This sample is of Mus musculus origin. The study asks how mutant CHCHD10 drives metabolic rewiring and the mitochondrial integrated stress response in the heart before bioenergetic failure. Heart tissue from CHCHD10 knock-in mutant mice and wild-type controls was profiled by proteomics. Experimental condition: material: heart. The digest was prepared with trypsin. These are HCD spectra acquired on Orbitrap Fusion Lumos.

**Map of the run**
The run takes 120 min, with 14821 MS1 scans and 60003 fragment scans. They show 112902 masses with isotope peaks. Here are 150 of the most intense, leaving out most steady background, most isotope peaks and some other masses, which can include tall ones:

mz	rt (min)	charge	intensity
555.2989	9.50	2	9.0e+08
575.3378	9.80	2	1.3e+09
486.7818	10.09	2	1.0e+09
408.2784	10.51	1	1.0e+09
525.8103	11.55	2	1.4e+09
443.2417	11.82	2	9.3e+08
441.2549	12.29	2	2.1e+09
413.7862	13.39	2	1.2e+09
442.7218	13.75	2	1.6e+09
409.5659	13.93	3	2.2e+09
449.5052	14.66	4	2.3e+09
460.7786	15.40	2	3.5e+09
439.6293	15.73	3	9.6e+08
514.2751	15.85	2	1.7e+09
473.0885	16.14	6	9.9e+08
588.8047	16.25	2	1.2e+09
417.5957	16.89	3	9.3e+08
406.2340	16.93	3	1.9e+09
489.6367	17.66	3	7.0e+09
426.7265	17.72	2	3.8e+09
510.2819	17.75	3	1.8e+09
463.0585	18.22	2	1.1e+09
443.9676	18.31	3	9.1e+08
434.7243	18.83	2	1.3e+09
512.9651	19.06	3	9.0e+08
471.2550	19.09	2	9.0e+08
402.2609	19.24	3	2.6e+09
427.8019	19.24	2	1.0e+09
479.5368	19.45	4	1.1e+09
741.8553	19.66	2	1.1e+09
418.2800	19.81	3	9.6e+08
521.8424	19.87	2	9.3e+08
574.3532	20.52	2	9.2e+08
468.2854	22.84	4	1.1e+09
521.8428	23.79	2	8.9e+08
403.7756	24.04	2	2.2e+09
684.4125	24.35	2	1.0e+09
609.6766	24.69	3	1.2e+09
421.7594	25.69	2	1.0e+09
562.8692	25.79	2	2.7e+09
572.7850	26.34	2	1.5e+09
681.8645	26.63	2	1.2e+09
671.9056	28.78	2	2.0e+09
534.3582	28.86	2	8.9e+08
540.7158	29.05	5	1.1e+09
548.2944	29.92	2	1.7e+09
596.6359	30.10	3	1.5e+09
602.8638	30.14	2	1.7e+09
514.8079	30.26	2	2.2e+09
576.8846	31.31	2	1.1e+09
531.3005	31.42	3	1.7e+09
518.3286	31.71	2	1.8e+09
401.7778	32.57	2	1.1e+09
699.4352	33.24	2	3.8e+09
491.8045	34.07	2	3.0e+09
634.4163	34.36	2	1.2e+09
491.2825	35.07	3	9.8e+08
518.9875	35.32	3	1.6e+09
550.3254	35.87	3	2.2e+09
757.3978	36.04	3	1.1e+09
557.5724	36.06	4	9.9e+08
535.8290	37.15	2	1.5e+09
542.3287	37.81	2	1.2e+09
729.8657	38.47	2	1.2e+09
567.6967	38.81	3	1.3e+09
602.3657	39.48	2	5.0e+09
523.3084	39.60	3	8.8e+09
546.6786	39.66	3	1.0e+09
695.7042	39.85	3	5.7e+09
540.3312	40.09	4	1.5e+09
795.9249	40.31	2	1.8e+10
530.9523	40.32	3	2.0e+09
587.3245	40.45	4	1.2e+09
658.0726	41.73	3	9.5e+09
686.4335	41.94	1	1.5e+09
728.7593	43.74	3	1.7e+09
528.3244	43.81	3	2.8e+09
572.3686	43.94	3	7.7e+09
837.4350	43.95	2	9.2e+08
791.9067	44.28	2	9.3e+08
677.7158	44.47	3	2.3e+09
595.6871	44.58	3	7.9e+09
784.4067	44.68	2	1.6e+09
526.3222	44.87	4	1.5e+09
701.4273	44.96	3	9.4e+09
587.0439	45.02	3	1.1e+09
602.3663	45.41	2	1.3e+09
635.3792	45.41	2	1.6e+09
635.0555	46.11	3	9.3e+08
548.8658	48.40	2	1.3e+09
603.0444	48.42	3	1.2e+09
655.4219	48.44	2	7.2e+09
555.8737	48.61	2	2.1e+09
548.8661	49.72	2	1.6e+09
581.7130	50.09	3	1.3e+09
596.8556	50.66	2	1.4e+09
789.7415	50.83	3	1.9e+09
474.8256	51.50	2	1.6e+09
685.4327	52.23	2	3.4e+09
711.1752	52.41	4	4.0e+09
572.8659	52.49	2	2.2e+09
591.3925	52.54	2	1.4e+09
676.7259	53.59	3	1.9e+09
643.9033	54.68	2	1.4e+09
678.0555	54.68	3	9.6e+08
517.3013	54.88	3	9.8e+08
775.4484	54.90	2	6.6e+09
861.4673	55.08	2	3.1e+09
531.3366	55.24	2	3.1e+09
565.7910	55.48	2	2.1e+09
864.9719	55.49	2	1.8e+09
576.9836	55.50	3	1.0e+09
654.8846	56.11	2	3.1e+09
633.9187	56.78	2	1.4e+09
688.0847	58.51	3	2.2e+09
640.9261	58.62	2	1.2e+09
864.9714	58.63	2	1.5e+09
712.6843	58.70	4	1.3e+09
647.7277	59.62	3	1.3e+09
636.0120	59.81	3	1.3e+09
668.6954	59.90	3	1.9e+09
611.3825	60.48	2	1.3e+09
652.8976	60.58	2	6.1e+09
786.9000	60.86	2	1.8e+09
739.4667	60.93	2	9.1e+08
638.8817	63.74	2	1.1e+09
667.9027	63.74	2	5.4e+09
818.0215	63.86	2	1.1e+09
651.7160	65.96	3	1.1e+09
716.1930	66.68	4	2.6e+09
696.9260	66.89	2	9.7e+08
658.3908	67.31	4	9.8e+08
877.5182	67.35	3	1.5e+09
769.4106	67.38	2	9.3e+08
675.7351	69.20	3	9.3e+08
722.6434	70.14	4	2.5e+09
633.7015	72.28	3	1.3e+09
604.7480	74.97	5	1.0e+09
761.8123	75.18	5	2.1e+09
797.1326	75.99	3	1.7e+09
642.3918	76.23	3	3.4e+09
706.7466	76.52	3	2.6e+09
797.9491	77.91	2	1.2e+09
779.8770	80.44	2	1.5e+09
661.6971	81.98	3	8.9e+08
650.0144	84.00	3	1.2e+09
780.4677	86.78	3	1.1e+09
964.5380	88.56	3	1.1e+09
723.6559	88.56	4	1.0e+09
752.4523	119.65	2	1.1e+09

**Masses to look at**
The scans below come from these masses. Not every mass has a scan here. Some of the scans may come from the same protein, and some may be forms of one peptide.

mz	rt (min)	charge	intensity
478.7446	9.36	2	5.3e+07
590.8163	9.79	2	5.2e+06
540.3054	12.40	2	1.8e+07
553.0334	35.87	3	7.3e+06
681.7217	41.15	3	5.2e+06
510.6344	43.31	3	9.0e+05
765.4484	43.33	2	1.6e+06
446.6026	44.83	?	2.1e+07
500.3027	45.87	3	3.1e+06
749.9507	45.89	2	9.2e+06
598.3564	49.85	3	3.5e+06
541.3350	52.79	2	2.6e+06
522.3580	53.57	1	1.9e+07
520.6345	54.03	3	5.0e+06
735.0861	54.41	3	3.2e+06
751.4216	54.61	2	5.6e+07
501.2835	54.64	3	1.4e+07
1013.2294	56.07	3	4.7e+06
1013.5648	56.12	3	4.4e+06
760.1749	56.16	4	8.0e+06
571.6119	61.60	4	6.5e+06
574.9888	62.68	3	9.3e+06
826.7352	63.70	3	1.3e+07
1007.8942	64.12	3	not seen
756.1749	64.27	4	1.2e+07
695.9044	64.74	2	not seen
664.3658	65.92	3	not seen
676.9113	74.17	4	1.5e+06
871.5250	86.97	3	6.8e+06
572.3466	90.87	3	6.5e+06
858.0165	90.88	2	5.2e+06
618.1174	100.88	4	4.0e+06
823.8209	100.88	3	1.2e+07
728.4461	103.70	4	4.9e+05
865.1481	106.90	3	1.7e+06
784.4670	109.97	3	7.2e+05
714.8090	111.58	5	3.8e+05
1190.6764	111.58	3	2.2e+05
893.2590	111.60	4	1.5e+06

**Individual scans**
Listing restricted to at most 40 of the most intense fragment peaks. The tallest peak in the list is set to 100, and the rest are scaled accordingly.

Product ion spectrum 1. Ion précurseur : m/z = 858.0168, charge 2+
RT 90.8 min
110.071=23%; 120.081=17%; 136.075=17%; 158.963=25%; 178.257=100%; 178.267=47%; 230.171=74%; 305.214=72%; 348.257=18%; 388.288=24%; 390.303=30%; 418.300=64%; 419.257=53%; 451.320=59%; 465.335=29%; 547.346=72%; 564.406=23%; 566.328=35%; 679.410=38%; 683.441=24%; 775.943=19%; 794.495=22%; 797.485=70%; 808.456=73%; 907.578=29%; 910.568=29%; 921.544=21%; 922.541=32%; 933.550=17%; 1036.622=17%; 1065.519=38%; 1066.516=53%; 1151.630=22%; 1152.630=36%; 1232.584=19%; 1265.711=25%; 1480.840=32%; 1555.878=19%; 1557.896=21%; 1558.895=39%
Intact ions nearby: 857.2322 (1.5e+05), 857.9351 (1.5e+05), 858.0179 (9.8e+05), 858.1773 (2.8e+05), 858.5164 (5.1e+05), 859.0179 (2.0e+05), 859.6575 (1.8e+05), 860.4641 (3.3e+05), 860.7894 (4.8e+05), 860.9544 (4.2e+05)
Explained peaks:
- 451.320: y(1)
- 564.406: y(2)
- 794.495: y(4)
- 907.578: y(5)
- 1036.622: y(6)
- 419.257: b(1)
- 566.328: b(2)
- 679.410: b(3)
- 808.456: b(4)
- 921.544: b(5)
- 1151.630: b(7)
- 120.081: Imm-F
- 305.214: intact tag
Proposed sequence: (tmtpro)-NFLELTELK(tmtpro)
Certainty: almost certain, 99%
Protein: V-type proton ATPase 116 kDa subunit a 1 (Atp6v0a1, Q9Z1G4)

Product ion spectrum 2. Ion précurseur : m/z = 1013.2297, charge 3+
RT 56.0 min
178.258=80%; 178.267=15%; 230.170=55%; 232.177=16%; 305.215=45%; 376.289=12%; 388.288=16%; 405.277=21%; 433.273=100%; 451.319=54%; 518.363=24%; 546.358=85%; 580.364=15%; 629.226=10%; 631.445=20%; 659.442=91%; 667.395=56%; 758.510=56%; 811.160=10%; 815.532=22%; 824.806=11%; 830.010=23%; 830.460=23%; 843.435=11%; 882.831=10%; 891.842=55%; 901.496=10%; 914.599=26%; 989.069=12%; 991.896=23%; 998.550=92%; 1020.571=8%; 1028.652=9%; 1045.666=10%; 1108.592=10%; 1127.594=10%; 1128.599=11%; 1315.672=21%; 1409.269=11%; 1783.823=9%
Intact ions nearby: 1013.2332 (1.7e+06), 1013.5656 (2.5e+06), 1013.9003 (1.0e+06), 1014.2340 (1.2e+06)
Explained peaks:
- 451.319: y(1)
- 580.364: y(2)
- 667.395: y(3)
- 830.460: y(4)
- 901.496: y(5)
- 998.550: y(6)
- 1127.594: y(7)
- 1315.672: y(9)
- 433.273: b(1)
- 546.358: b(2)
- 659.442: b(3)
- 758.510: b(4)
- 815.532: b(5)
- 914.599: b(6)
- 1028.652: b(7)
- 1020.571: b(13)²⁺
- 405.277: a(1)
- 518.363: a(2)
- 631.445: a(3)
- 991.896: p-CH4SO³⁺
- 305.215: intact tag
- 1128.599: y(7) M+1
Proposed sequence: (tmtpro)-QLIVGVNK(tmtpro)M(ox)DSTEPAYSEK(tmtpro)
Certainty: almost certain, 99%
Protein: Elongation factor 1-alpha 2 (Eef1a2, P62631)

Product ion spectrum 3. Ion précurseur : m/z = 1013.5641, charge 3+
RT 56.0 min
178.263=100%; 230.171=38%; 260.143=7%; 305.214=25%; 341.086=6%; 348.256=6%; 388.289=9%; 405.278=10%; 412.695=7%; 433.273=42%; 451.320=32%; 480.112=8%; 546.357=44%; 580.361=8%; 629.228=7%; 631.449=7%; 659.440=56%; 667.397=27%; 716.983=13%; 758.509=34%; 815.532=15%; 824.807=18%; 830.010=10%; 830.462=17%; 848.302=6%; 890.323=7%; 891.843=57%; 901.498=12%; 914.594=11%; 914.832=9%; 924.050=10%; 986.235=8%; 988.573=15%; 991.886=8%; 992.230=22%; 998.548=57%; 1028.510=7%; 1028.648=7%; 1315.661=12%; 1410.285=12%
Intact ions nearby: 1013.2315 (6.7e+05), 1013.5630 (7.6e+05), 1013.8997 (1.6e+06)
Explained peaks:
- 451.320: y(1)
- 580.361: y(2)
- 667.397: y(3)
- 830.462: y(4)
- 901.498: y(5)
- 998.548: y(6)
- 1315.661: y(9)
- 433.273: b(1)
- 546.357: b(2)
- 659.440: b(3)
- 758.509: b(4)
- 815.532: b(5)
- 914.594: b(6)
- 1028.648: b(7)
- 405.278: a(1)
- 631.449: a(3)
- 305.214: intact tag
Proposed sequence: (tmtpro)-QLIVGVNK(tmtpro)M(ox)DSTEPAYSEK(tmtpro) selected as M+1
Certainty: almost certain, 99%
Protein: Elongation factor 1-alpha 2 (Eef1a2, P62631)

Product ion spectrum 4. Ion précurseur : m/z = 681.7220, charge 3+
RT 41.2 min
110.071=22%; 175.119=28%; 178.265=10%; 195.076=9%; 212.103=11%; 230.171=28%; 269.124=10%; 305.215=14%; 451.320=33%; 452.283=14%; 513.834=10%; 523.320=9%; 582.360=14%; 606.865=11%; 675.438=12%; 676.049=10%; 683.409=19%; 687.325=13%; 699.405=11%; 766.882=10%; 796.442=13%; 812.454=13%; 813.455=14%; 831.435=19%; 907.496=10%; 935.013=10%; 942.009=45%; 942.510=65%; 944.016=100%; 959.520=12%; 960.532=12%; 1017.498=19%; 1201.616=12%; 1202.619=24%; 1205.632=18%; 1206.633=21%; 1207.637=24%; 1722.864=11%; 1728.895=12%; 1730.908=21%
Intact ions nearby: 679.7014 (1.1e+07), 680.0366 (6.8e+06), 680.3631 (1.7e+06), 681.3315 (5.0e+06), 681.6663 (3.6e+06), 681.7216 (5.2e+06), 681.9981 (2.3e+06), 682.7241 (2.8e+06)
Explained peaks:
- 175.119: y(1)
- 831.435: y(8)
- 1017.498: y(10)
- 796.442: y(13)²⁺
- 452.283: b(1)
- 523.320: b(2)
- 513.834: b(4)²⁺
- 606.865: b(6)²⁺
- 699.405: b(8)²⁺
- 676.049: p-NH3³⁺
- 305.215: intact tag
Proposed sequence: (tmtpro)-FAAK(tmtpro)GEGQLSAAER
Certainty: highly likely, 90%
Protein: Elongation factor 2 (Eef2, P58252)

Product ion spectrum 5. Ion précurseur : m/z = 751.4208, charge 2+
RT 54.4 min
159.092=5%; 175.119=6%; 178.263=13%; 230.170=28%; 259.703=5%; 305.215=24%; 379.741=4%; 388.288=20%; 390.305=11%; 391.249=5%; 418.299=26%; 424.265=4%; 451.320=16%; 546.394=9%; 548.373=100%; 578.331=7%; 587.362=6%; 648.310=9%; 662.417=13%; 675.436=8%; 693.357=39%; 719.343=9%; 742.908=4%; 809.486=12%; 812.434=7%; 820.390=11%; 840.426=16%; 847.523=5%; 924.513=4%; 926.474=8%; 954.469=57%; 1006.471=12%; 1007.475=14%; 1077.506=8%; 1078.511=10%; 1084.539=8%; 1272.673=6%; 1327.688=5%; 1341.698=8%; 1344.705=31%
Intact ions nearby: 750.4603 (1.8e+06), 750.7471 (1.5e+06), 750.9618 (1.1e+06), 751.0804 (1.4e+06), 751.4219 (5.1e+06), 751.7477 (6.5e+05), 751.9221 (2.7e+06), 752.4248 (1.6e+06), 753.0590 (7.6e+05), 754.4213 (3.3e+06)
Explained peaks:
- 451.320: y(1)
- 548.373: y(2)
- 662.417: y(3)
- 809.486: y(4)
- 924.513: y(5)
- 1084.539: y(6)
- 418.299: b(1)
- 578.331: b(2)
- 693.357: b(3)
- 840.426: b(4)
- 954.469: b(5)
- 390.305: a(1)
- 812.434: a(4)
- 926.474: a(5)
- 742.908: p-NH3²⁺
- 305.215: intact tag
Proposed sequence: (tmtpro)-LC(cam)DFNPK(tmtpro)
Certainty: almost certain, 99%
Protein: Clathrin light chain B (Cltb, Q6IRU5) (or a close relative)

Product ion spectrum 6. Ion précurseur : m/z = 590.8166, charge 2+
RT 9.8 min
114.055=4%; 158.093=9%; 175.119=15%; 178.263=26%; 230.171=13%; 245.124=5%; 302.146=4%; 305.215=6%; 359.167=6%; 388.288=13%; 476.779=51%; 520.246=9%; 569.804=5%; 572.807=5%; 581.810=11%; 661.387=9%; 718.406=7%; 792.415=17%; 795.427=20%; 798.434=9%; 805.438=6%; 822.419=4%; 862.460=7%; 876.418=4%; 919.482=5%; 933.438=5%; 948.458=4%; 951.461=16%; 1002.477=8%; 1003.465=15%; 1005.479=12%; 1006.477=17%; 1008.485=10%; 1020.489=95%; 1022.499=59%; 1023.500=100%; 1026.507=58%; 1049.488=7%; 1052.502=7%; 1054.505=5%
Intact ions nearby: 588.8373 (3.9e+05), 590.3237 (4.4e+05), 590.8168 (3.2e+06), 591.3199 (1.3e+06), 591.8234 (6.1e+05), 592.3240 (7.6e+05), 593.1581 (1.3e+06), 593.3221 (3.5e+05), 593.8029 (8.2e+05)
Explained peaks:
- 175.119: y(1)
- 520.246: y(6)
- 476.779: y(7)²⁺
- 114.055: b(1)
- 661.387: b(3)
- 718.406: b(4)
- 805.438: b(5)
- 862.460: b(6)
- 919.482: b(7)
- 158.093: y(1)-NH3
- 245.124: y(2)-NH3
- 302.146: y(3)-NH3
- 359.167: y(4)-NH3
- 581.810: p-H2O²⁺
- 305.215: intact tag
Proposed sequence: (ac)-ADK(tmtpro)GSGGSR
Certainty: almost certain, 99%
Protein: Hsp70-binding protein 1 (Hspbp1, Q99P31)

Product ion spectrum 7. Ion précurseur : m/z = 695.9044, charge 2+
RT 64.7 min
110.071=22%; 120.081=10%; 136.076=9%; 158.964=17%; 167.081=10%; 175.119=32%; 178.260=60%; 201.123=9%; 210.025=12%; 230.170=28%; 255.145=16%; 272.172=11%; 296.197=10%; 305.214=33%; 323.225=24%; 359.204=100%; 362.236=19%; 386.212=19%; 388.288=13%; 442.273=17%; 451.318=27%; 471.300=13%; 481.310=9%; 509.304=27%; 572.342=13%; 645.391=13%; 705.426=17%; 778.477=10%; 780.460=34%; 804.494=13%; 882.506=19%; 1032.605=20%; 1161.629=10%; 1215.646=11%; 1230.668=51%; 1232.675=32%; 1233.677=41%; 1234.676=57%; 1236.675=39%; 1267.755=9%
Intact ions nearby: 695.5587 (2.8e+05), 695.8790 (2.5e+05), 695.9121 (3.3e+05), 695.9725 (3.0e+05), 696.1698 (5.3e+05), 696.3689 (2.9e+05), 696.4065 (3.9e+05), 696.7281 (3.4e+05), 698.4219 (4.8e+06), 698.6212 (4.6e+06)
Explained peaks:
- 175.119: y(1)
- 272.172: y(2)
- 359.204: y(3)
- 882.506: y(8)
- 362.236: b(1)
- 509.304: b(2)
- 705.426: b(4)
- 804.494: b(5)
- 1032.605: b(7)
- 255.145: y(2)-NH3
- 481.310: a(2)
- 296.197: int PVV
- 120.081: Imm-F
- 305.214: intact tag
Proposed sequence: (tmtpro)-GFPVVLDSPR
Certainty: almost certain, 99%
Protein: Protein-arginine deiminase type-2 (Padi2, Q08642)

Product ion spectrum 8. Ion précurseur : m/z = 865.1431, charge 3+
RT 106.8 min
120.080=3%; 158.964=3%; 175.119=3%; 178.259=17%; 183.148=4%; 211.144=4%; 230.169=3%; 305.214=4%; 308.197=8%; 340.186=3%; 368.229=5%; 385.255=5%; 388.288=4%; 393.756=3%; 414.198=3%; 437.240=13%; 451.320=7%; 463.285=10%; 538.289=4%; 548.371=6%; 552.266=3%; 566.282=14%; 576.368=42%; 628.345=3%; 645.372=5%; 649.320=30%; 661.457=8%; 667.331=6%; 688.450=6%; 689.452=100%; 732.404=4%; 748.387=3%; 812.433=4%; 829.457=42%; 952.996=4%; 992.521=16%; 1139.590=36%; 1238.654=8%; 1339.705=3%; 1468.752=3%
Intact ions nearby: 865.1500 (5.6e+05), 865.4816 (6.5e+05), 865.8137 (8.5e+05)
Explained peaks:
- 175.119: y(1)
- 385.255: y(3)
- 645.372: y(5)
- 732.404: y(6)
- 829.457: y(7)
- 992.521: y(8)
- 1139.590: y(9)
- 1238.654: y(10)
- 1339.705: y(11)
- 1468.752: y(12)
- 952.996: y(16)²⁺
- 463.285: b(2)
- 576.368: b(3)
- 689.452: b(4)
- 368.229: y(3)-NH3
- 628.345: y(5)-NH3
- 812.433: y(7)-NH3
- 548.371: a(3)
- 661.457: a(4)
- 183.148: int IP-CO
- 211.144: int IP
- 308.197: int IPP
- 340.186: int PLE
- 437.240: int PPLE
- 566.282: int PPLEE
- 667.331: int PPLEET
- 120.080: Imm-F
- 305.214: intact tag
Proposed sequence: (tmtpro)-SALIPPLEETVFYPSPYPIR
Certainty: highly likely, 90%
Protein: Presenilin-associated rhomboid-like protein, mitochondrial (Parl, Q5XJY4)

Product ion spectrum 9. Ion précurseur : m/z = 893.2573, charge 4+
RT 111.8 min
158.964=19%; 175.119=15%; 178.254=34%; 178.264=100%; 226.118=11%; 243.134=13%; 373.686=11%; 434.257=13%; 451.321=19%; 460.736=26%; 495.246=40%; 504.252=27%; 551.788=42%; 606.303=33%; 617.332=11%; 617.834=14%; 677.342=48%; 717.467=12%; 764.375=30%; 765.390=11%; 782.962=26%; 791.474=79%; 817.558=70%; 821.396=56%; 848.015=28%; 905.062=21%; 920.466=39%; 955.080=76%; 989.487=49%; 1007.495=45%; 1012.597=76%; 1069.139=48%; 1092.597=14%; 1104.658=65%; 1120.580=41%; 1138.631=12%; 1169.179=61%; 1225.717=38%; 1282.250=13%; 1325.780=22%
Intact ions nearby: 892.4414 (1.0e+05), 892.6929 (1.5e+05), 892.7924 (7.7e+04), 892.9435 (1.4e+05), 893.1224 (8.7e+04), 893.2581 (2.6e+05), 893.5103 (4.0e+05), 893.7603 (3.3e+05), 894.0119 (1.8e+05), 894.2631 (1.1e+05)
Explained peaks:
- 175.119: y(1)
- 817.558: y(4)
- 791.474: y(11)²⁺
- 848.015: y(12)²⁺
- 955.080: y(14)²⁺
- 1012.597: y(15)²⁺
- 1069.139: y(16)²⁺
- 1104.658: y(17)²⁺
- 1169.179: y(18)²⁺
- 1225.717: y(19)²⁺
- 1282.250: y(20)²⁺
- 1325.780: y(21)²⁺
- 434.257: b(1)
- 606.303: b(3)
- 677.342: b(4)
- 764.375: b(5)
- 821.396: b(6)
- 920.466: b(7)
- 1007.495: b(8)
- 1120.580: b(9)
- 782.962: y(11)-NH3²⁺
- 989.487: b(8)-H2O
- 243.134: int LE
Proposed sequence: (tmtpro)-EGN(deam)ASGVSLLEALDTILPPTRPTDK(tmtpro)PLR
Certainty: highly likely, 95%
Protein: Elongation factor 1-alpha 2 (Eef1a2, P62631)

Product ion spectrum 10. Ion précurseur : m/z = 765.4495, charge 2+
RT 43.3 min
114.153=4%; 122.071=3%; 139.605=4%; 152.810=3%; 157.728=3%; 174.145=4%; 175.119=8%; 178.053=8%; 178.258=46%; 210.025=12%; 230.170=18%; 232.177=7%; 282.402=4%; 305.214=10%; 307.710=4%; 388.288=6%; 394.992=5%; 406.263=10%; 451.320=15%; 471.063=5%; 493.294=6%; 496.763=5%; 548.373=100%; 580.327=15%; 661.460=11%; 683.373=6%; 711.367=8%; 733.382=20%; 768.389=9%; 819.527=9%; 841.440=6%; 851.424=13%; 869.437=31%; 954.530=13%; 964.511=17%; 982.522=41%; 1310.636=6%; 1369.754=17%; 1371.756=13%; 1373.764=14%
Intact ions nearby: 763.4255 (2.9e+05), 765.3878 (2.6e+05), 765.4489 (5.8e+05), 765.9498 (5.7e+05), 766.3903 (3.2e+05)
Explained peaks:
- 451.320: y(1)
- 548.373: y(2)
- 661.460: y(3)
- 819.527: y(5)
- 406.263: b(1)
- 493.294: b(2)
- 580.327: b(3)
- 711.367: b(4)
- 768.389: b(5)
- 869.437: b(6)
- 982.522: b(7)
- 851.424: b(6)-H2O
- 964.511: b(7)-H2O
- 683.373: a(4)
- 841.440: a(6)
- 954.530: a(7)
- 305.214: intact tag
Proposed sequence: (tmtpro)-TSSMGTLPK(tmtpro)
Certainty: almost certain, 99%
Protein: Hydroxymethylglutaryl-CoA lyase, mitochondrial (Hmgcl, P38060)

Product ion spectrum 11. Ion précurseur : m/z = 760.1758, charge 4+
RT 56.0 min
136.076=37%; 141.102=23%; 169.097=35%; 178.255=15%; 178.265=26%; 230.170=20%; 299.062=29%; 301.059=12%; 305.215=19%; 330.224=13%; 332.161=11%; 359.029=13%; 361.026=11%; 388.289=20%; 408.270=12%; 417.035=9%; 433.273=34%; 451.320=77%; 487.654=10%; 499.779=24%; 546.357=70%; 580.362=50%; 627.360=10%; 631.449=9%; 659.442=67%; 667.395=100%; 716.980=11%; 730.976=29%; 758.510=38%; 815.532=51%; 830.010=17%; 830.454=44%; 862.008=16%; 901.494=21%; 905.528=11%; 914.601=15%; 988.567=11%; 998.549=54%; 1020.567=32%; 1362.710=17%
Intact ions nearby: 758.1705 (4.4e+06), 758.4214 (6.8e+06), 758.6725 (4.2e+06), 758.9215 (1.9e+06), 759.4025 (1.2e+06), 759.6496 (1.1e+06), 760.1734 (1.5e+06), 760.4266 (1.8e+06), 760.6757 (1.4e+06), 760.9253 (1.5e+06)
The same neutral mass as scan 2, in a different charge state and at about the same time. Recurring here: scan 2's b(6), b(13)²⁺, y(1), y(2), y(3), y(4), y(5) and y(6).
Explained peaks:
- 451.320: y(1)
- 580.362: y(2)
- 667.395: y(3)
- 830.454: y(4)
- 901.494: y(5)
- 998.549: y(6)
- 499.779: y(6)²⁺
- 433.273: b(1)
- 546.357: b(2)
- 659.442: b(3)
- 758.510: b(4)
- 815.532: b(5)
- 914.601: b(6)
- 730.976: b(8)²⁺
- 862.008: b(10)²⁺
- 905.528: b(11)²⁺
- 1020.567: b(13)²⁺
- 631.449: a(3)
- 141.102: int PA-CO
- 169.097: int PA
- 332.161: int PAY
- 136.076: Imm-Y
- 305.215: intact tag
Proposed sequence: (tmtpro)-QLIVGVNK(tmtpro)M(ox)DSTEPAYSEK(tmtpro)
Certainty: almost certain, 99%
Protein: Elongation factor 1-alpha 2 (Eef1a2, P62631)

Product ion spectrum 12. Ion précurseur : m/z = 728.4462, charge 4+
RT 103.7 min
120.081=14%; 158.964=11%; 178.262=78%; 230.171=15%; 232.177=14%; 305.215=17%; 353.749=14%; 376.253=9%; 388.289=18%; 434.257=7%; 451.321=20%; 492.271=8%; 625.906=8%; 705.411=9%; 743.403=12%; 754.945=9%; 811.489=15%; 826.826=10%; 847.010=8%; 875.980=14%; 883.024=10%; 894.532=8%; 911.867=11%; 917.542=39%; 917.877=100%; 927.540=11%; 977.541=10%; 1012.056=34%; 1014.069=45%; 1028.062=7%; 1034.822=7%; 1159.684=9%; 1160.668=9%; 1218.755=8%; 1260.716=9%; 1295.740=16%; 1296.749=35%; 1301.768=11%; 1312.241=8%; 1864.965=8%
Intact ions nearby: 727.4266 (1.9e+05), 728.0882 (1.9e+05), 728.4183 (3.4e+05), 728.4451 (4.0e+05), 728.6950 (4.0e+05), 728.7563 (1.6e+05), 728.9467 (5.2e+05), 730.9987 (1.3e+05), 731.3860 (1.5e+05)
Explained peaks:
- 451.321: y(1)
- 353.749: y(3)²⁺
- 1218.755: y(8)
- 434.257: b(1)
- 705.411: b(4)
- 625.906: b(6)²⁺
- 754.945: b(8)²⁺
- 811.489: b(9)²⁺
- 847.010: b(10)²⁺
- 305.215: intact tag
Proposed sequence: (tmtpro)-EATVLK(tmtpro)EELAAALQEVRK(tmtpro)
Certainty: highly likely, 90%
Protein: Catenin alpha-3 (Ctnna3, Q65CL1)

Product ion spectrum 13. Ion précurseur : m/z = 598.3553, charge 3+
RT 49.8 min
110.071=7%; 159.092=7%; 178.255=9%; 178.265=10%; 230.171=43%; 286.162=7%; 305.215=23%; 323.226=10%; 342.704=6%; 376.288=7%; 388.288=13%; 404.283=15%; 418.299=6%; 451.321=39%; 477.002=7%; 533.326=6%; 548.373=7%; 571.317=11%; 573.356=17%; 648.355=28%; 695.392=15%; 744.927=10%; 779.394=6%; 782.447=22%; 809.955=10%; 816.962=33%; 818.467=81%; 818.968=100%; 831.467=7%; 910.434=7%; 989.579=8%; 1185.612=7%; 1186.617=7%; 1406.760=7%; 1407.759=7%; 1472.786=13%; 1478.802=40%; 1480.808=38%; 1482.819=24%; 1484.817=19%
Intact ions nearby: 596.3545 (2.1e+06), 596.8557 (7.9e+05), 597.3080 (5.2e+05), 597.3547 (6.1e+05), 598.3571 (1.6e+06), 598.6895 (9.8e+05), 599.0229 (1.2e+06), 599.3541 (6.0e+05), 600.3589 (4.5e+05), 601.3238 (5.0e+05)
Explained peaks:
- 451.321: y(1)
- 573.356: y(4)²⁺
- 695.392: y(6)²⁺
- 404.283: b(1)
- 533.326: b(2)
- 648.355: b(3)
- 779.394: b(4)
- 910.434: b(5)
- 376.288: a(1)
- 305.215: intact tag
Proposed sequence: (tmtpro)-VEDMMK(tmtpro)K(tmtpro)
Certainty: almost certain, 99%
Protein: Elongation factor 2 (Eef2, P58252)

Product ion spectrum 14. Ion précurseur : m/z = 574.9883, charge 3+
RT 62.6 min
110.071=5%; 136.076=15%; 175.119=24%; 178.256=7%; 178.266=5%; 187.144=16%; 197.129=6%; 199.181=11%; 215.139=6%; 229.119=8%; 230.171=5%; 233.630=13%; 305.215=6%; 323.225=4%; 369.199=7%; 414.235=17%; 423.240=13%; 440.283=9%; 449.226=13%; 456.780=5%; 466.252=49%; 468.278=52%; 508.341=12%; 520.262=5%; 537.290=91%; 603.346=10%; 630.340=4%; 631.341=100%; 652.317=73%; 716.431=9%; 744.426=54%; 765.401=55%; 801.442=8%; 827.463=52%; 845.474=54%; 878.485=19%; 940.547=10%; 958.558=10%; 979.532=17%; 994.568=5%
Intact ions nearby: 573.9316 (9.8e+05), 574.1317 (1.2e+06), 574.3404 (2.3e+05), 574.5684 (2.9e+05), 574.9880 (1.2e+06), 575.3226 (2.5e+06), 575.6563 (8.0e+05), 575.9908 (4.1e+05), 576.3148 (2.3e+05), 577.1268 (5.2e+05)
Explained peaks:
- 175.119: y(1)
- 369.199: y(3)
- 466.252: y(4)
- 233.630: y(4)²⁺
- 537.290: y(5)
- 652.317: y(6)
- 765.401: y(7)
- 878.485: y(8)
- 979.532: y(9)
- 468.278: b(1)
- 631.341: b(2)
- 744.426: b(3)
- 845.474: b(4)
- 958.558: b(5)
- 449.226: y(4)-NH3
- 520.262: y(5)-NH3
- 827.463: b(4)-H2O
- 940.547: b(5)-H2O
- 440.283: a(1)
- 603.346: a(2)
- 716.431: a(3)
- 187.144: int IT-CO
- 197.129: int IT-H2O
- 215.139: int IT
- 229.119: int ID
- 110.071: Imm-H
- 136.076: Imm-Y
- 305.215: intact tag
Proposed sequence: (tmtpro)-YYITIIDAPGHR
Certainty: almost certain, 99%
Protein: Elongation factor 1-alpha 2 (Eef1a2, P62631)

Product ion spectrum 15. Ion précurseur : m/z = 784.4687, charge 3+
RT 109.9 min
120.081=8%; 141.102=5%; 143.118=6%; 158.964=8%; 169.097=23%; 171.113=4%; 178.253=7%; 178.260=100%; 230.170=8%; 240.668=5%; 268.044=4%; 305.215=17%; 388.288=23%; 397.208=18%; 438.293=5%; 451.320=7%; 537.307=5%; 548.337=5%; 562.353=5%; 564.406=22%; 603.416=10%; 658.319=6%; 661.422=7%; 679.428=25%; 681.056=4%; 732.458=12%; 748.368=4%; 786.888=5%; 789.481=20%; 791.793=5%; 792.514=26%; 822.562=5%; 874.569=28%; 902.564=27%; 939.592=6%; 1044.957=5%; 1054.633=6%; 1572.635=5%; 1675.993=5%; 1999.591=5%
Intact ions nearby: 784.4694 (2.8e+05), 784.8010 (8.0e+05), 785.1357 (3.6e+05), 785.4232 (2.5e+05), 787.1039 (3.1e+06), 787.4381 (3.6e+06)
Explained peaks:
- 564.406: y(2)
- 679.428: y(3)
- 792.514: y(4)
- 939.592: y(5)
- 171.113: b(2)
- 603.416: b(3)
- 732.458: b(4)
- 789.481: b(5)
- 902.564: b(6)
- 661.422: y(3)-H2O
- 143.118: a(2)
- 874.569: a(6)
- 397.208: int EGIP
- 658.319: int PALDNF
- 120.081: Imm-F
- 305.215: intact tag
Proposed sequence: GLK(tmtpro)EGIPALDNFLDK(tmtpro)L
Certainty: almost certain, 99%
Protein: Elongation factor 2 (Eef2, P58252)

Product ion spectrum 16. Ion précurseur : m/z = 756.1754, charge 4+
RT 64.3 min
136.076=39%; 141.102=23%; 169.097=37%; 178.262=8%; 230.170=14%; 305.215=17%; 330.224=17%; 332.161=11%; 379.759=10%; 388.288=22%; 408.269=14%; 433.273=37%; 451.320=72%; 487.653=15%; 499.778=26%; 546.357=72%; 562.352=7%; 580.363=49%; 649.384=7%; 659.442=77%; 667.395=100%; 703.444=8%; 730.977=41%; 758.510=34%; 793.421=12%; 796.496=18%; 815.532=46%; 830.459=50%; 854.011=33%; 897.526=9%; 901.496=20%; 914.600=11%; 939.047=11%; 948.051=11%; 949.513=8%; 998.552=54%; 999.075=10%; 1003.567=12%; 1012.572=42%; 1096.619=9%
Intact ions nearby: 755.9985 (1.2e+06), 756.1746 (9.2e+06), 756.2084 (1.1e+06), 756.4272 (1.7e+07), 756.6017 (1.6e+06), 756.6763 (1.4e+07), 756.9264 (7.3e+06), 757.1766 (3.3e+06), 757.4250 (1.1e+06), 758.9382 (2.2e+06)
Relative to scan 2, the neutral mass is about 15.99 Da lighter. Shared peaks include scan 2's b(5), b(6), y(1), y(2), y(3), y(4), y(5) and y(6). Moved by the same mass, divided by the ion's charge: that scan's b(13)²⁺ to 1012.572.
Explained peaks:
- 451.320: y(1)
- 580.363: y(2)
- 667.395: y(3)
- 830.459: y(4)
- 901.496: y(5)
- 998.552: y(6)
- 499.778: y(6)²⁺
- 433.273: b(1)
- 546.357: b(2)
- 659.442: b(3)
- 758.510: b(4)
- 815.532: b(5)
- 914.600: b(6)
- 730.977: b(8)²⁺
- 796.496: b(9)²⁺
- 854.011: b(10)²⁺
- 897.526: b(11)²⁺
- 948.051: b(12)²⁺
- 1012.572: b(13)²⁺
- 1096.619: b(15)²⁺
- 562.352: y(2)-H2O
- 649.384: y(3)-H2O
- 939.047: b(12)-H2O²⁺
- 1003.567: b(13)-H2O²⁺
- 141.102: int PA-CO
- 169.097: int PA
- 332.161: int PAY
- 703.444: int GVNK(tmtpro)
- 793.421: int NK(tmtpro)MD
- 136.076: Imm-Y
- 305.215: intact tag
Proposed sequence: (tmtpro)-QLIVGVNK(tmtpro)MDSTEPAYSEK(tmtpro)
Certainty: almost certain, 99%
Protein: Elongation factor 1-alpha 2 (Eef1a2, P62631)

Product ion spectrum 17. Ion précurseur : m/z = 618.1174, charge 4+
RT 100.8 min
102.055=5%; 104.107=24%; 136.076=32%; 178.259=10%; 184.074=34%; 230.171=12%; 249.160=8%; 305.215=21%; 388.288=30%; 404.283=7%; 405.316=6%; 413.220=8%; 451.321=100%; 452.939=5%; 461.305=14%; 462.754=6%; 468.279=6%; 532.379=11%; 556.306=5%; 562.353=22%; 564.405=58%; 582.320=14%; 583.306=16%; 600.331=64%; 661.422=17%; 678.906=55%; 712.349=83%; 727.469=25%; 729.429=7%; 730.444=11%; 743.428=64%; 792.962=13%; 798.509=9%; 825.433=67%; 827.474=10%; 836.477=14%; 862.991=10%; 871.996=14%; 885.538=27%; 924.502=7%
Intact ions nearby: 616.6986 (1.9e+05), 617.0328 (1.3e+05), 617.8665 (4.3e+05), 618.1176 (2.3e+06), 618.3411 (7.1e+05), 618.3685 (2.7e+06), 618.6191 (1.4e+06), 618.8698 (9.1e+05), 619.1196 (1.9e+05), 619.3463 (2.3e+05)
Explained peaks:
- 451.321: y(1)
- 564.405: y(2)
- 727.469: y(3)
- 798.509: y(4)
- 885.538: y(5)
- 468.279: b(1)
- 583.306: b(2)
- 712.349: b(3)
- 825.433: b(4)
- 924.502: b(5)
- 678.906: b(6)²⁺
- 743.428: b(7)²⁺
- 792.962: b(8)²⁺
- 836.477: b(9)²⁺
- 871.996: b(10)²⁺
- 827.474: b(9)-H2O²⁺
- 862.991: b(10)-H2O²⁺
- 532.379: int VK(tmtpro)
- 562.353: int K(tmtpro)E
- 661.422: int VK(tmtpro)E
- 102.055: Imm-E
- 136.076: Imm-Y
- 305.215: intact tag
Proposed sequence: (tmtpro)-YDEIVK(tmtpro)EVSAYIK(tmtpro)
Certainty: almost certain, 99%
Protein: Elongation factor 1-alpha 2 (Eef1a2, P62631)

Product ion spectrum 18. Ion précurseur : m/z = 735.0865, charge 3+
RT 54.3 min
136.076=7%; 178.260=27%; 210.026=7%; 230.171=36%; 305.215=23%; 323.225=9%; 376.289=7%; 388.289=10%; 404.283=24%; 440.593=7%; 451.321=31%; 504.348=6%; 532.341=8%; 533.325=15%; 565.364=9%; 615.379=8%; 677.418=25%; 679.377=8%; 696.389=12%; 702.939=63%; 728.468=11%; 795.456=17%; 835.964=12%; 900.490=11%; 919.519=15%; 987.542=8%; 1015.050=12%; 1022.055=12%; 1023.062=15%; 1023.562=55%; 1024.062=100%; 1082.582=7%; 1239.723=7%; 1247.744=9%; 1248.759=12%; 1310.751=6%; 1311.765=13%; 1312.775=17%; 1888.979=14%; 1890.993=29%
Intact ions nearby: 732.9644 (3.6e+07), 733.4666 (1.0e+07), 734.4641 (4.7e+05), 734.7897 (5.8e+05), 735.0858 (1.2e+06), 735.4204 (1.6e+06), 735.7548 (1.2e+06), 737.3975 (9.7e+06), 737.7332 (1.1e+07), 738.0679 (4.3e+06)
Explained peaks:
- 451.321: y(1)
- 565.364: y(2)
- 919.519: y(5)
- 1082.582: y(6)
- 835.964: y(11)²⁺
- 900.490: y(12)²⁺
- 404.283: b(1)
- 533.325: b(2)
- 696.389: b(3)
- 795.456: b(4)
- 376.289: a(1)
- 136.076: Imm-Y
- 305.215: intact tag
Proposed sequence: (tmtpro)-VEYVIGRYPQENK(tmtpro)
Certainty: almost certain, 99%
Protein: Coagulation factor XIII A chain (F13a1, Q8BH61)

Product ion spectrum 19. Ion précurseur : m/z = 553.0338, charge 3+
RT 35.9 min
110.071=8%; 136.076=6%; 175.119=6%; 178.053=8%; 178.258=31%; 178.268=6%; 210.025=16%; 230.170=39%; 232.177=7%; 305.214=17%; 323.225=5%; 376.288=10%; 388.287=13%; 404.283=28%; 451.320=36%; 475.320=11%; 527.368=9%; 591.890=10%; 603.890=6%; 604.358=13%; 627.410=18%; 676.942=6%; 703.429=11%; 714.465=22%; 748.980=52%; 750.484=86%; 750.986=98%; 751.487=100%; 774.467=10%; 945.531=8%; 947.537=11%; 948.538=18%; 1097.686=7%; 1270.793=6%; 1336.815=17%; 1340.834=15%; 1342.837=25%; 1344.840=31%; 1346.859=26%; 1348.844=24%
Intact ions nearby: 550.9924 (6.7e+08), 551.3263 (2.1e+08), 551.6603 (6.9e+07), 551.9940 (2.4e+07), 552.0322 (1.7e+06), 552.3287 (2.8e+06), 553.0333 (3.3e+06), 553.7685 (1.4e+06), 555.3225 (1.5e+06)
Explained peaks:
- 451.320: y(1)
- 527.368: y(4)²⁺
- 591.890: y(5)²⁺
- 627.410: y(6)²⁺
- 404.283: b(1)
- 475.320: b(2)
- 604.358: b(3)
- 703.429: b(4)
- 774.467: b(5)
- 603.890: b(6)²⁺
- 376.288: a(1)
- 305.214: intact tag
Proposed sequence: (tmtpro)-VAEVAK(tmtpro)K(tmtpro)
Certainty: almost certain, 99%
Protein: Hydroxymethylglutaryl-CoA lyase, mitochondrial (Hmgcl, P38060)

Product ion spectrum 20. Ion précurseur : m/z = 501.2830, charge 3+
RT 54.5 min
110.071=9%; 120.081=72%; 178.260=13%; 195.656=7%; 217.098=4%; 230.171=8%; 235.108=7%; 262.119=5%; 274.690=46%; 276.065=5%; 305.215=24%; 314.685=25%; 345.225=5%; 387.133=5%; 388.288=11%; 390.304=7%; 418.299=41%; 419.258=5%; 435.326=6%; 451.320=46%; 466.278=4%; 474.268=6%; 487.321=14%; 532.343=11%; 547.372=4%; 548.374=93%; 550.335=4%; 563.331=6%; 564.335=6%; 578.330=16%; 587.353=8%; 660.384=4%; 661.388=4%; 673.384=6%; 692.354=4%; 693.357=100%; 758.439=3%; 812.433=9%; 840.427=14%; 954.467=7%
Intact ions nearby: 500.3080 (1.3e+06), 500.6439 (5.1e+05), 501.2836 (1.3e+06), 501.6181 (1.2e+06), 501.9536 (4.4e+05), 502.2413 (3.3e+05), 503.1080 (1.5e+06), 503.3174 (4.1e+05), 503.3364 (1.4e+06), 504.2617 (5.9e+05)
The same neutral mass as scan 5, in a different charge state and at about the same time. Recurring here: scan 5's b(1), b(2), b(3), b(4), b(5), y(1) and y(2).
Explained peaks:
- 451.320: y(1)
- 548.374: y(2)
- 274.690: y(2)²⁺
- 418.299: b(1)
- 578.330: b(2)
- 693.357: b(3)
- 840.427: b(4)
- 954.467: b(5)
- 390.304: a(1)
- 550.335: a(2)
- 812.433: a(4)
- 262.119: int FN
- 276.065: int C(cam)D
- 120.081: Imm-F
- 305.215: intact tag
Proposed sequence: (tmtpro)-LC(cam)DFNPK(tmtpro)
Certainty: almost certain, 99%
Protein: Clathrin light chain B (Cltb, Q6IRU5) (or a close relative)

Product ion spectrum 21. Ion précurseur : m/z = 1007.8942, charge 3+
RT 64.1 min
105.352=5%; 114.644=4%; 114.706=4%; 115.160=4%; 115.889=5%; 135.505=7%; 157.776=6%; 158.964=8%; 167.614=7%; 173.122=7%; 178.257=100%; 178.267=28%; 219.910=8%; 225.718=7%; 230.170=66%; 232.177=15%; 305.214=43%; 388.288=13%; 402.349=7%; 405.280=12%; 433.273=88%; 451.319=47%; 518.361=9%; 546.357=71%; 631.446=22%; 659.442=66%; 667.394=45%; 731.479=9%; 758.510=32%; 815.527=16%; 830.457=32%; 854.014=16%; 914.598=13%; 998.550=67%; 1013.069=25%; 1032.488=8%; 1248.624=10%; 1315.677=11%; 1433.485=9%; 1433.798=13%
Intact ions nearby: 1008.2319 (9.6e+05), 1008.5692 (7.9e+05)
The same neutral mass as scan 16, at another charge and at about the same time. Recurring here: scan 16's b(4), b(5), b(6), b(10)²⁺, y(1), y(3), y(4) and y(6).
Explained peaks:
- 451.319: y(1)
- 667.394: y(3)
- 830.457: y(4)
- 998.550: y(6)
- 1315.677: y(9)
- 433.273: b(1)
- 546.357: b(2)
- 659.442: b(3)
- 758.510: b(4)
- 815.527: b(5)
- 914.598: b(6)
- 854.014: b(10)²⁺
- 405.280: a(1)
- 518.361: a(2)
- 631.446: a(3)
- 305.214: intact tag
Proposed sequence: (tmtpro)-QLIVGVNK(tmtpro)MDSTEPAYSEK(tmtpro)
Certainty: almost certain, 99%
Protein: Elongation factor 1-alpha 2 (Eef1a2, P62631)

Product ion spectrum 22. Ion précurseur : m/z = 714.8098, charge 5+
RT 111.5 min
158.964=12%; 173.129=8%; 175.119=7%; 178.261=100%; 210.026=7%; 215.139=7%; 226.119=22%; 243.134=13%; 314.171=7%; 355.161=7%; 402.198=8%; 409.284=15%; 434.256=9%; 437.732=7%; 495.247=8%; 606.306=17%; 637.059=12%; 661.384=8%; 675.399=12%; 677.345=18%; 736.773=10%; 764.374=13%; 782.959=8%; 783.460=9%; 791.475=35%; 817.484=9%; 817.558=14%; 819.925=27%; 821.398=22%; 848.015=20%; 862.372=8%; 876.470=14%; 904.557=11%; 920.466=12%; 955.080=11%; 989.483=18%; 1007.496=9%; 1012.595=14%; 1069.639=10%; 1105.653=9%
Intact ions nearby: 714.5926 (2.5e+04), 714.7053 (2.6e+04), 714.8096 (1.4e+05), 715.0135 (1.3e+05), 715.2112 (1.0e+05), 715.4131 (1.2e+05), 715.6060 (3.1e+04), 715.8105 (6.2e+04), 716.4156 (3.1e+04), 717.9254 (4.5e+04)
Same neutral mass as scan 9, at another charge and at about the same time. Shared peaks include that scan's b(7), b(8), y(1), y(4), y(11)²⁺, y(12)²⁺, y(14)²⁺ and y(15)²⁺.
Explained peaks:
- 175.119: y(1)
- 817.558: y(4)
- 409.284: y(4)²⁺
- 791.475: y(11)²⁺
- 848.015: y(12)²⁺
- 904.557: y(13)²⁺
- 955.080: y(14)²⁺
- 637.059: y(14)³⁺
- 1012.595: y(15)²⁺
- 675.399: y(15)³⁺
- 736.773: y(17)³⁺
- 817.484: y(19)³⁺
- 434.256: b(1)
- 606.306: b(3)
- 677.345: b(4)
- 764.374: b(5)
- 821.398: b(6)
- 920.466: b(7)
- 1007.496: b(8)
- 782.959: y(11)-NH3²⁺
- 989.483: b(8)-H2O
- 215.139: int TI
- 243.134: int LE
- 314.171: int LEA
- 783.460: y(11)-NH3²⁺ M+1
Proposed sequence: (tmtpro)-EGN(deam)ASGVSLLEALDTILPPTRPTDK(tmtpro)PLR
Certainty: almost certain, 98%
Protein: Elongation factor 1-alpha 2 (Eef1a2, P62631)

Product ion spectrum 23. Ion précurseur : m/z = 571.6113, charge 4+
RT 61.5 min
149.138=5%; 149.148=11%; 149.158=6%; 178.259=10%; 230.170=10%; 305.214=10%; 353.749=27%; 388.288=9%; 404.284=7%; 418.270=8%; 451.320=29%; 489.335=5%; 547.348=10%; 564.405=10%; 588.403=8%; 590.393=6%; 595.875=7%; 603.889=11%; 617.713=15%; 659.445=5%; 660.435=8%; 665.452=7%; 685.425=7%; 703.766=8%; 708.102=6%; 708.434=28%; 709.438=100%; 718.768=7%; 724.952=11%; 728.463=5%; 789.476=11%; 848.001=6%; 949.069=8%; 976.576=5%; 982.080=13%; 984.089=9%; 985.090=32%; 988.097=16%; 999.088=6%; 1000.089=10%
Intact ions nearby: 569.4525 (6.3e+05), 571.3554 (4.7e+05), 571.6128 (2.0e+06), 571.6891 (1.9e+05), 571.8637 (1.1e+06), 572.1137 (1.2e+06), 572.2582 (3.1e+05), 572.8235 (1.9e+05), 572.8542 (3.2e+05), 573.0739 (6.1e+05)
Explained peaks:
- 451.320: y(1)
- 353.749: y(3)²⁺
- 418.270: y(4)²⁺
- 595.875: y(7)²⁺
- 404.284: b(1)
- 547.348: b(4)²⁺
- 603.889: b(5)²⁺
- 660.435: b(6)²⁺
- 724.952: b(7)²⁺
- 789.476: b(8)²⁺
- 590.393: y(2)-NH3
- 305.214: intact tag
Proposed sequence: (tmtpro)-VK(tmtpro)QELLEEVRK(tmtpro)
Certainty: almost certain, 99%
Protein: Vasodilator-stimulated phosphoprotein (Vasp, P70460)

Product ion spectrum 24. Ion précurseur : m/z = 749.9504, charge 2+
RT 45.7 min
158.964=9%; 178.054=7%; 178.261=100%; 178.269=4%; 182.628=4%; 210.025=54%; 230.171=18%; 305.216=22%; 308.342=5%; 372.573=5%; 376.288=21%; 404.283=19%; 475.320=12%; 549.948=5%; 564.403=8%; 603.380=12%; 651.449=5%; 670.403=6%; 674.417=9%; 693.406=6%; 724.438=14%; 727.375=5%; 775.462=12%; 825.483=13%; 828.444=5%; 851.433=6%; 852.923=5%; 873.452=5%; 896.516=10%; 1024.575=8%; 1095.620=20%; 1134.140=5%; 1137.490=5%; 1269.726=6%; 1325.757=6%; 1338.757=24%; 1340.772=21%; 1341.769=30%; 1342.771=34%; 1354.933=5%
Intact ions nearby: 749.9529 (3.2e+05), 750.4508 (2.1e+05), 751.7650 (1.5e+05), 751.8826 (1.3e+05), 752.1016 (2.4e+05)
Explained peaks:
- 564.403: y(2)
- 724.438: y(3)
- 825.483: y(4)
- 896.516: y(5)
- 1024.575: y(6)
- 1095.620: y(7)
- 404.283: b(1)
- 475.320: b(2)
- 603.380: b(3)
- 674.417: b(4)
- 775.462: b(5)
- 376.288: a(1)
- 305.216: intact tag
Proposed sequence: (tmtpro)-VAQATC(cam)K(tmtpro)L
Certainty: almost certain, 99%
Protein: Hydroxymethylglutaryl-CoA lyase, mitochondrial (Hmgcl, P38060)

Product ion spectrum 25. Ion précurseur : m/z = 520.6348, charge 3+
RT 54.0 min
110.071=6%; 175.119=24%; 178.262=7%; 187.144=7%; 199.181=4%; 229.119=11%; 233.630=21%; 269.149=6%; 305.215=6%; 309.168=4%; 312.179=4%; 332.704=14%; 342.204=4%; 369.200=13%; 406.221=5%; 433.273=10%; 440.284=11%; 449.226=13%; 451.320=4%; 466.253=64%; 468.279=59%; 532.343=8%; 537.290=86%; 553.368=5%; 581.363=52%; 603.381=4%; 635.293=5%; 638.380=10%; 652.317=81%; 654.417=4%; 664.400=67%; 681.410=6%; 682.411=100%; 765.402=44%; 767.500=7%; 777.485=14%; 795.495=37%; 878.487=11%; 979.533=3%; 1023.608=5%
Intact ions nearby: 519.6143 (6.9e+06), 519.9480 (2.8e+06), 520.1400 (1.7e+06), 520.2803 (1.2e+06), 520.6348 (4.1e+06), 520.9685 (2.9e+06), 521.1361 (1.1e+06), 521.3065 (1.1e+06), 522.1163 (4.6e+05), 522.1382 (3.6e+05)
Against scan 14, the neutral mass is about 163.06 Da lighter. The peaks in common include that scan's y(3), y(4), y(4)²⁺, y(5), y(6), y(7), y(8) and y(9). Shifted by that mass: that scan's b(3) to 581.363 (b(2) here), b(4) to 682.411 (b(3) here), b(5) to 795.495 (b(4) here).
Explained peaks:
- 175.119: y(1)
- 312.179: y(2)
- 369.200: y(3)
- 466.253: y(4)
- 233.630: y(4)²⁺
- 537.290: y(5)
- 269.149: y(5)²⁺
- 652.317: y(6)
- 765.402: y(7)
- 878.487: y(8)
- 979.533: y(9)
- 468.279: b(1)
- 581.363: b(2)
- 682.411: b(3)
- 795.495: b(4)
- 1023.608: b(6)
- 449.226: y(4)-NH3
- 635.293: y(6)-NH3
- 664.400: b(3)-H2O
- 777.485: b(4)-H2O
- 440.284: a(1)
- 553.368: a(2)
- 654.417: a(3)
- 767.500: a(4)
- 229.119: int ID
- 342.204: int IID
- 110.071: Imm-H
- 305.215: intact tag
Proposed sequence: (tmtpro)-YITIIDAPGHR
Certainty: almost certain, 99%
Protein: Elongation factor 1-alpha 2 (Eef1a2, P62631)

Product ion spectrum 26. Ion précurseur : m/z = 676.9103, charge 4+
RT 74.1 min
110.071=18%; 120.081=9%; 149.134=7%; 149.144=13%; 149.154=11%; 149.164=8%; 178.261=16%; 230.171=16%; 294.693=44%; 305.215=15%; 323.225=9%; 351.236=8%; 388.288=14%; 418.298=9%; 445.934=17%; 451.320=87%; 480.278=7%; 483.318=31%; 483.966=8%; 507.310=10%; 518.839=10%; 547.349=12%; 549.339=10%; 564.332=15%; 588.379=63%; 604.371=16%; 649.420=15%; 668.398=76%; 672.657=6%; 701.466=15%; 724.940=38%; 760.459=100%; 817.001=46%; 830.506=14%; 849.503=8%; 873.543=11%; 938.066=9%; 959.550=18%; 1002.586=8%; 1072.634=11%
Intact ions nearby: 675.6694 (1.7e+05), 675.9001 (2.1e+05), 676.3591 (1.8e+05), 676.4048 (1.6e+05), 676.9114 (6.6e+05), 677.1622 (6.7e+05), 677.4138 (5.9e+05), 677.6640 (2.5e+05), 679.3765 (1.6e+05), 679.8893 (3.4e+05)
Explained peaks:
- 451.320: y(1)
- 588.379: y(2)
- 294.693: y(2)²⁺
- 701.466: y(3)
- 351.236: y(3)²⁺
- 830.506: y(4)
- 959.550: y(5)
- 480.278: y(5)²⁺
- 1072.634: y(6)
- 483.318: b(3)²⁺
- 518.839: b(4)²⁺
- 547.349: b(5)²⁺
- 604.371: b(6)²⁺
- 668.398: b(7)²⁺
- 724.940: b(8)²⁺
- 760.459: b(9)²⁺
- 817.001: b(10)²⁺
- 873.543: b(11)²⁺
- 938.066: b(12)²⁺
- 1002.586: b(13)²⁺
- 672.657: p-NH3⁴⁺
- 110.071: Imm-H
- 305.215: intact tag
Proposed sequence: (tmtpro)-K(tmtpro)LDAGNQLALIEELHK(tmtpro)
Certainty: almost certain, 99%
Protein: Stalled ribosome sensor GCN1 (Gcn1, E9PVA8)

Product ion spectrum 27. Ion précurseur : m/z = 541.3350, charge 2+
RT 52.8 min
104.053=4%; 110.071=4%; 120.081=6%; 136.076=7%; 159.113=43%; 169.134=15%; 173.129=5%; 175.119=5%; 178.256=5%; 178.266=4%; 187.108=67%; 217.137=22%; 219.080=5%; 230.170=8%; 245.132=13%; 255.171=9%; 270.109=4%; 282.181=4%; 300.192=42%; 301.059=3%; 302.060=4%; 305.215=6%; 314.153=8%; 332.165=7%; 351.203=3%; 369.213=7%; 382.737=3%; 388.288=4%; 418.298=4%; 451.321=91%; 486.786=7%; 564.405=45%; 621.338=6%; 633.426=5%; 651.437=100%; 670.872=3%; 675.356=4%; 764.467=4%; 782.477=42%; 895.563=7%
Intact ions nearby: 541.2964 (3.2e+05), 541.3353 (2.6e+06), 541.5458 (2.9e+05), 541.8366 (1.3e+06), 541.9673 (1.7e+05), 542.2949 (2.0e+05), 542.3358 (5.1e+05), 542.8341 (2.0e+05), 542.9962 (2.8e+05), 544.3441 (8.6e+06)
Explained peaks:
- 451.321: y(1)
- 564.405: y(2)
- 651.437: y(3)
- 782.477: y(4)
- 895.563: y(5)
- 187.108: b(2)
- 300.192: b(3)
- 633.426: y(3)-H2O
- 764.467: y(4)-H2O
- 382.737: y(4)-H2O²⁺
- 282.181: b(3)-H2O
- 159.113: a(2)
- 217.137: int LM-CO
- 219.080: int MS
- 245.132: int LM
- 314.153: int LMS-H2O
- 332.165: int LMS
- 104.053: Imm-M
- 305.215: intact tag
Proposed sequence: SVLMSLK(tmtpro)
Certainty: almost certain, 98%
Protein: Clathrin light chain B (Cltb, Q6IRU5)

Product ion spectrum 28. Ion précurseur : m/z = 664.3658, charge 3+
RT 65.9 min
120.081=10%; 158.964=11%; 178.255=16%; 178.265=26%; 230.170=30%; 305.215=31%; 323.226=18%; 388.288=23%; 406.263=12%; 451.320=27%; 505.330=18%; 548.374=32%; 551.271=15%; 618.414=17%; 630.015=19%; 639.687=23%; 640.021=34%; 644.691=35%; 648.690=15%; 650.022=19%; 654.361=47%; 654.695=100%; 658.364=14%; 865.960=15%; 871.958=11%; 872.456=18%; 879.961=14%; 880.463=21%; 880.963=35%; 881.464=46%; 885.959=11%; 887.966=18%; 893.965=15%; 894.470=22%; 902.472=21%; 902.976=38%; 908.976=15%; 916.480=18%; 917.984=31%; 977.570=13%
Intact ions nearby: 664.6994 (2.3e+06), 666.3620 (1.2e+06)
Explained peaks: none
Proposed sequence: not identified

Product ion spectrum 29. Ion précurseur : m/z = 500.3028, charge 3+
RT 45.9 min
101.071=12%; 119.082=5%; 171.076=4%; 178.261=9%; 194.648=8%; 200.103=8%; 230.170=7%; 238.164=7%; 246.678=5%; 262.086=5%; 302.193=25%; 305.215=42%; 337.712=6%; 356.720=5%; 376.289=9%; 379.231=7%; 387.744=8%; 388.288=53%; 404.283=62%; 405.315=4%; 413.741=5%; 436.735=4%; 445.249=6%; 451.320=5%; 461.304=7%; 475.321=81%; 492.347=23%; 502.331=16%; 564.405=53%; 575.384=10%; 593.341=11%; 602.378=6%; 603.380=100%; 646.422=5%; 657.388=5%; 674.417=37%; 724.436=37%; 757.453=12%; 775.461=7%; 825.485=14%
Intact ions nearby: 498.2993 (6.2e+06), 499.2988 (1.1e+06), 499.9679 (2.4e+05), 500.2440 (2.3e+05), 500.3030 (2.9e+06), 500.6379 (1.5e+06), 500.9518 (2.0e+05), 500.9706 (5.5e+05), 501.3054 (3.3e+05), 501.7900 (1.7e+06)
The same neutral mass as scan 24, at another charge and at about the same time. The peaks in common include that scan's b(1), b(2), b(3), b(4), b(5), y(2), y(3) and y(4).
Explained peaks:
- 564.405: y(2)
- 724.436: y(3)
- 825.485: y(4)
- 404.283: b(1)
- 475.321: b(2)
- 603.380: b(3)
- 674.417: b(4)
- 775.461: b(5)
- 657.388: b(4)-NH3
- 757.453: b(5)-H2O
- 376.289: a(1)
- 575.384: a(3)
- 646.422: a(4)
- 200.103: int AQ
- 262.086: int TC(cam)
- 593.341: int C(cam)K(tmtpro)
- 101.071: Imm-Q
- 305.215: intact tag
Proposed sequence: (tmtpro)-VAQATC(cam)K(tmtpro)L
Certainty: almost certain, 99%
Protein: Hydroxymethylglutaryl-CoA lyase, mitochondrial (Hmgcl, P38060)

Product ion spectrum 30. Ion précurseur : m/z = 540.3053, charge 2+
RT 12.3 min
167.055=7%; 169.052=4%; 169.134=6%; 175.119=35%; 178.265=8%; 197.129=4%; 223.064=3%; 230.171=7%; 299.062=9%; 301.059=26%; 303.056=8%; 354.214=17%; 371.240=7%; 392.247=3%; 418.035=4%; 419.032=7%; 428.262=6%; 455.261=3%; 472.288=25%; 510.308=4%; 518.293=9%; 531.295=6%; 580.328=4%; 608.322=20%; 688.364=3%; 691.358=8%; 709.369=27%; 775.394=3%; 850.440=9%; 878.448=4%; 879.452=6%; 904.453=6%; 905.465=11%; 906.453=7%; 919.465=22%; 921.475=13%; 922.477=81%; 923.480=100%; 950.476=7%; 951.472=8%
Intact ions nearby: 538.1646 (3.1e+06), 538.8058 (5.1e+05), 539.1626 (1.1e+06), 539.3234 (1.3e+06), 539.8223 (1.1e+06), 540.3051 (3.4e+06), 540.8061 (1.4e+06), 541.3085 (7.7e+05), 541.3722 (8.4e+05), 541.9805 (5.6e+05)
Explained peaks:
- 175.119: y(1)
- 371.240: y(3)
- 472.288: y(4)
- 688.364: y(6)
- 392.247: b(1)
- 608.322: b(3)
- 709.369: b(4)
- 354.214: y(3)-NH3
- 455.261: y(4)-NH3
- 691.358: b(4)-H2O
- 580.328: a(3)
- 531.295: p-H2O²⁺
Proposed sequence: (tmtpro)-SSETPVR
Certainty: almost certain, 98%
Protein: Coagulation factor XIII A chain (F13a1, Q8BH61)

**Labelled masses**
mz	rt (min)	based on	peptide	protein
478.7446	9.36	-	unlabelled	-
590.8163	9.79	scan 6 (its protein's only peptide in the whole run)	(ac)-ADK(tmtpro)GSGGSR	Hspbp1 (rests on one peptide)
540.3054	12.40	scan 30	(tmtpro)-SSETPVR	F13a1
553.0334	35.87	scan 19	(tmtpro)-VAEVAK(tmtpro)K(tmtpro)	Hmgcl
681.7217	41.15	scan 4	(tmtpro)-FAAK(tmtpro)GEGQLSAAER	Eef2
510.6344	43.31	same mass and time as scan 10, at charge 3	(tmtpro)-TSSMGTLPK(tmtpro)	Hmgcl
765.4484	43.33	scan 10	(tmtpro)-TSSMGTLPK(tmtpro)	Hmgcl
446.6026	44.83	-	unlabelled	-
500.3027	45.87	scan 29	(tmtpro)-VAQATC(cam)K(tmtpro)L	Hmgcl
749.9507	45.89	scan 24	(tmtpro)-VAQATC(cam)K(tmtpro)L	Hmgcl
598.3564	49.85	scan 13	(tmtpro)-VEDMMK(tmtpro)K(tmtpro)	Eef2
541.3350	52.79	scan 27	SVLMSLK(tmtpro)	Cltb
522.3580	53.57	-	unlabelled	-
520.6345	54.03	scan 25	(tmtpro)-YITIIDAPGHR	Eef1a2
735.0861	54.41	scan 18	(tmtpro)-VEYVIGRYPQENK(tmtpro)	F13a1
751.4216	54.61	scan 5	(tmtpro)-LC(cam)DFNPK(tmtpro)	Cltb (or a close relative)
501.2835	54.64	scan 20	(tmtpro)-LC(cam)DFNPK(tmtpro)	Cltb (or a close relative)
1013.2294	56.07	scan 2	(tmtpro)-QLIVGVNK(tmtpro)M(ox)DSTEPAYSEK(tmtpro)	Eef1a2
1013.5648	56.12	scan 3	(tmtpro)-QLIVGVNK(tmtpro)M(ox)DSTEPAYSEK(tmtpro) selected as M+1	Eef1a2
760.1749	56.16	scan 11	(tmtpro)-QLIVGVNK(tmtpro)M(ox)DSTEPAYSEK(tmtpro)	Eef1a2
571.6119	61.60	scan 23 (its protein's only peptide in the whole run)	(tmtpro)-VK(tmtpro)QELLEEVRK(tmtpro)	Vasp (rests on one peptide)
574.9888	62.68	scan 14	(tmtpro)-YYITIIDAPGHR	Eef1a2
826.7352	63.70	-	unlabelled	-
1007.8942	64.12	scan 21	(tmtpro)-QLIVGVNK(tmtpro)MDSTEPAYSEK(tmtpro)	Eef1a2
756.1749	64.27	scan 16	(tmtpro)-QLIVGVNK(tmtpro)MDSTEPAYSEK(tmtpro)	Eef1a2
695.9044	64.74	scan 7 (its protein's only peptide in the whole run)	(tmtpro)-GFPVVLDSPR	Padi2 (rests on one peptide)
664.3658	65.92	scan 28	unlabelled	-
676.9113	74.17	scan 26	(tmtpro)-K(tmtpro)LDAGNQLALIEELHK(tmtpro)	Gcn1
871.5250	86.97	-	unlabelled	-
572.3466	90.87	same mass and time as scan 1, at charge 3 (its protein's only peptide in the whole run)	(tmtpro)-NFLELTELK(tmtpro)	Atp6v0a1 (rests on one peptide)
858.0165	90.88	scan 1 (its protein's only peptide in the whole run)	(tmtpro)-NFLELTELK(tmtpro)	Atp6v0a1 (rests on one peptide)
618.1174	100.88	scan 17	(tmtpro)-YDEIVK(tmtpro)EVSAYIK(tmtpro)	Eef1a2
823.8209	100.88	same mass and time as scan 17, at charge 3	(tmtpro)-YDEIVK(tmtpro)EVSAYIK(tmtpro)	Eef1a2
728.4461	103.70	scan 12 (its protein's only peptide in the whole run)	(tmtpro)-EATVLK(tmtpro)EELAAALQEVRK(tmtpro)	Ctnna3 (rests on one peptide)
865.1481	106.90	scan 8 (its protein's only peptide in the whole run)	(tmtpro)-SALIPPLEETVFYPSPYPIR	Parl (rests on one peptide)
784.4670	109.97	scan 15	GLK(tmtpro)EGIPALDNFLDK(tmtpro)L	Eef2
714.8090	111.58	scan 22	(tmtpro)-EGN(deam)ASGVSLLEALDTILPPTRPTDK(tmtpro)PLR	Eef1a2
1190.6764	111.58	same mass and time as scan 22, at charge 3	(tmtpro)-EGN(deam)ASGVSLLEALDTILPPTRPTDK(tmtpro)PLR	Eef1a2
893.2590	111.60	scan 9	(tmtpro)-EGN(deam)ASGVSLLEALDTILPPTRPTDK(tmtpro)PLR	Eef1a2

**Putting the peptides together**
- Scans 2, 3, 9, 11, 14, 16, 17, 21, 22 and 25: 5 peptides of Elongation factor 1-alpha 2 (Eef1a2, P62631). These scans cover residues 85-96, 147-165, 167-179 and 220-247 of its 463 residues.
- Scans 4, 13 and 15: 3 peptides of Elongation factor 2 (Eef2, P58252). These scans cover residues 236-249, 253-259 and 843-858 of its 858 residues.
- Scans 5, 20 and 27: 2 peptides of Clathrin light chain B (Cltb, Q6IRU5). These scans cover residues 198-204 and 217-223 of its 229 residues. 1 of the peptides could also come from a close relative.
- Scans 10, 19, 24 and 29: 3 peptides of Hydroxymethylglutaryl-CoA lyase, mitochondrial (Hmgcl, P38060). These scans cover residues 23-31, 185-191 and 318-325 of its 325 residues.
- Scans 18 and 30: 2 peptides of Coagulation factor XIII A chain (F13a1, Q8BH61). These scans cover residues 102-114 and 305-311 of its 732 residues.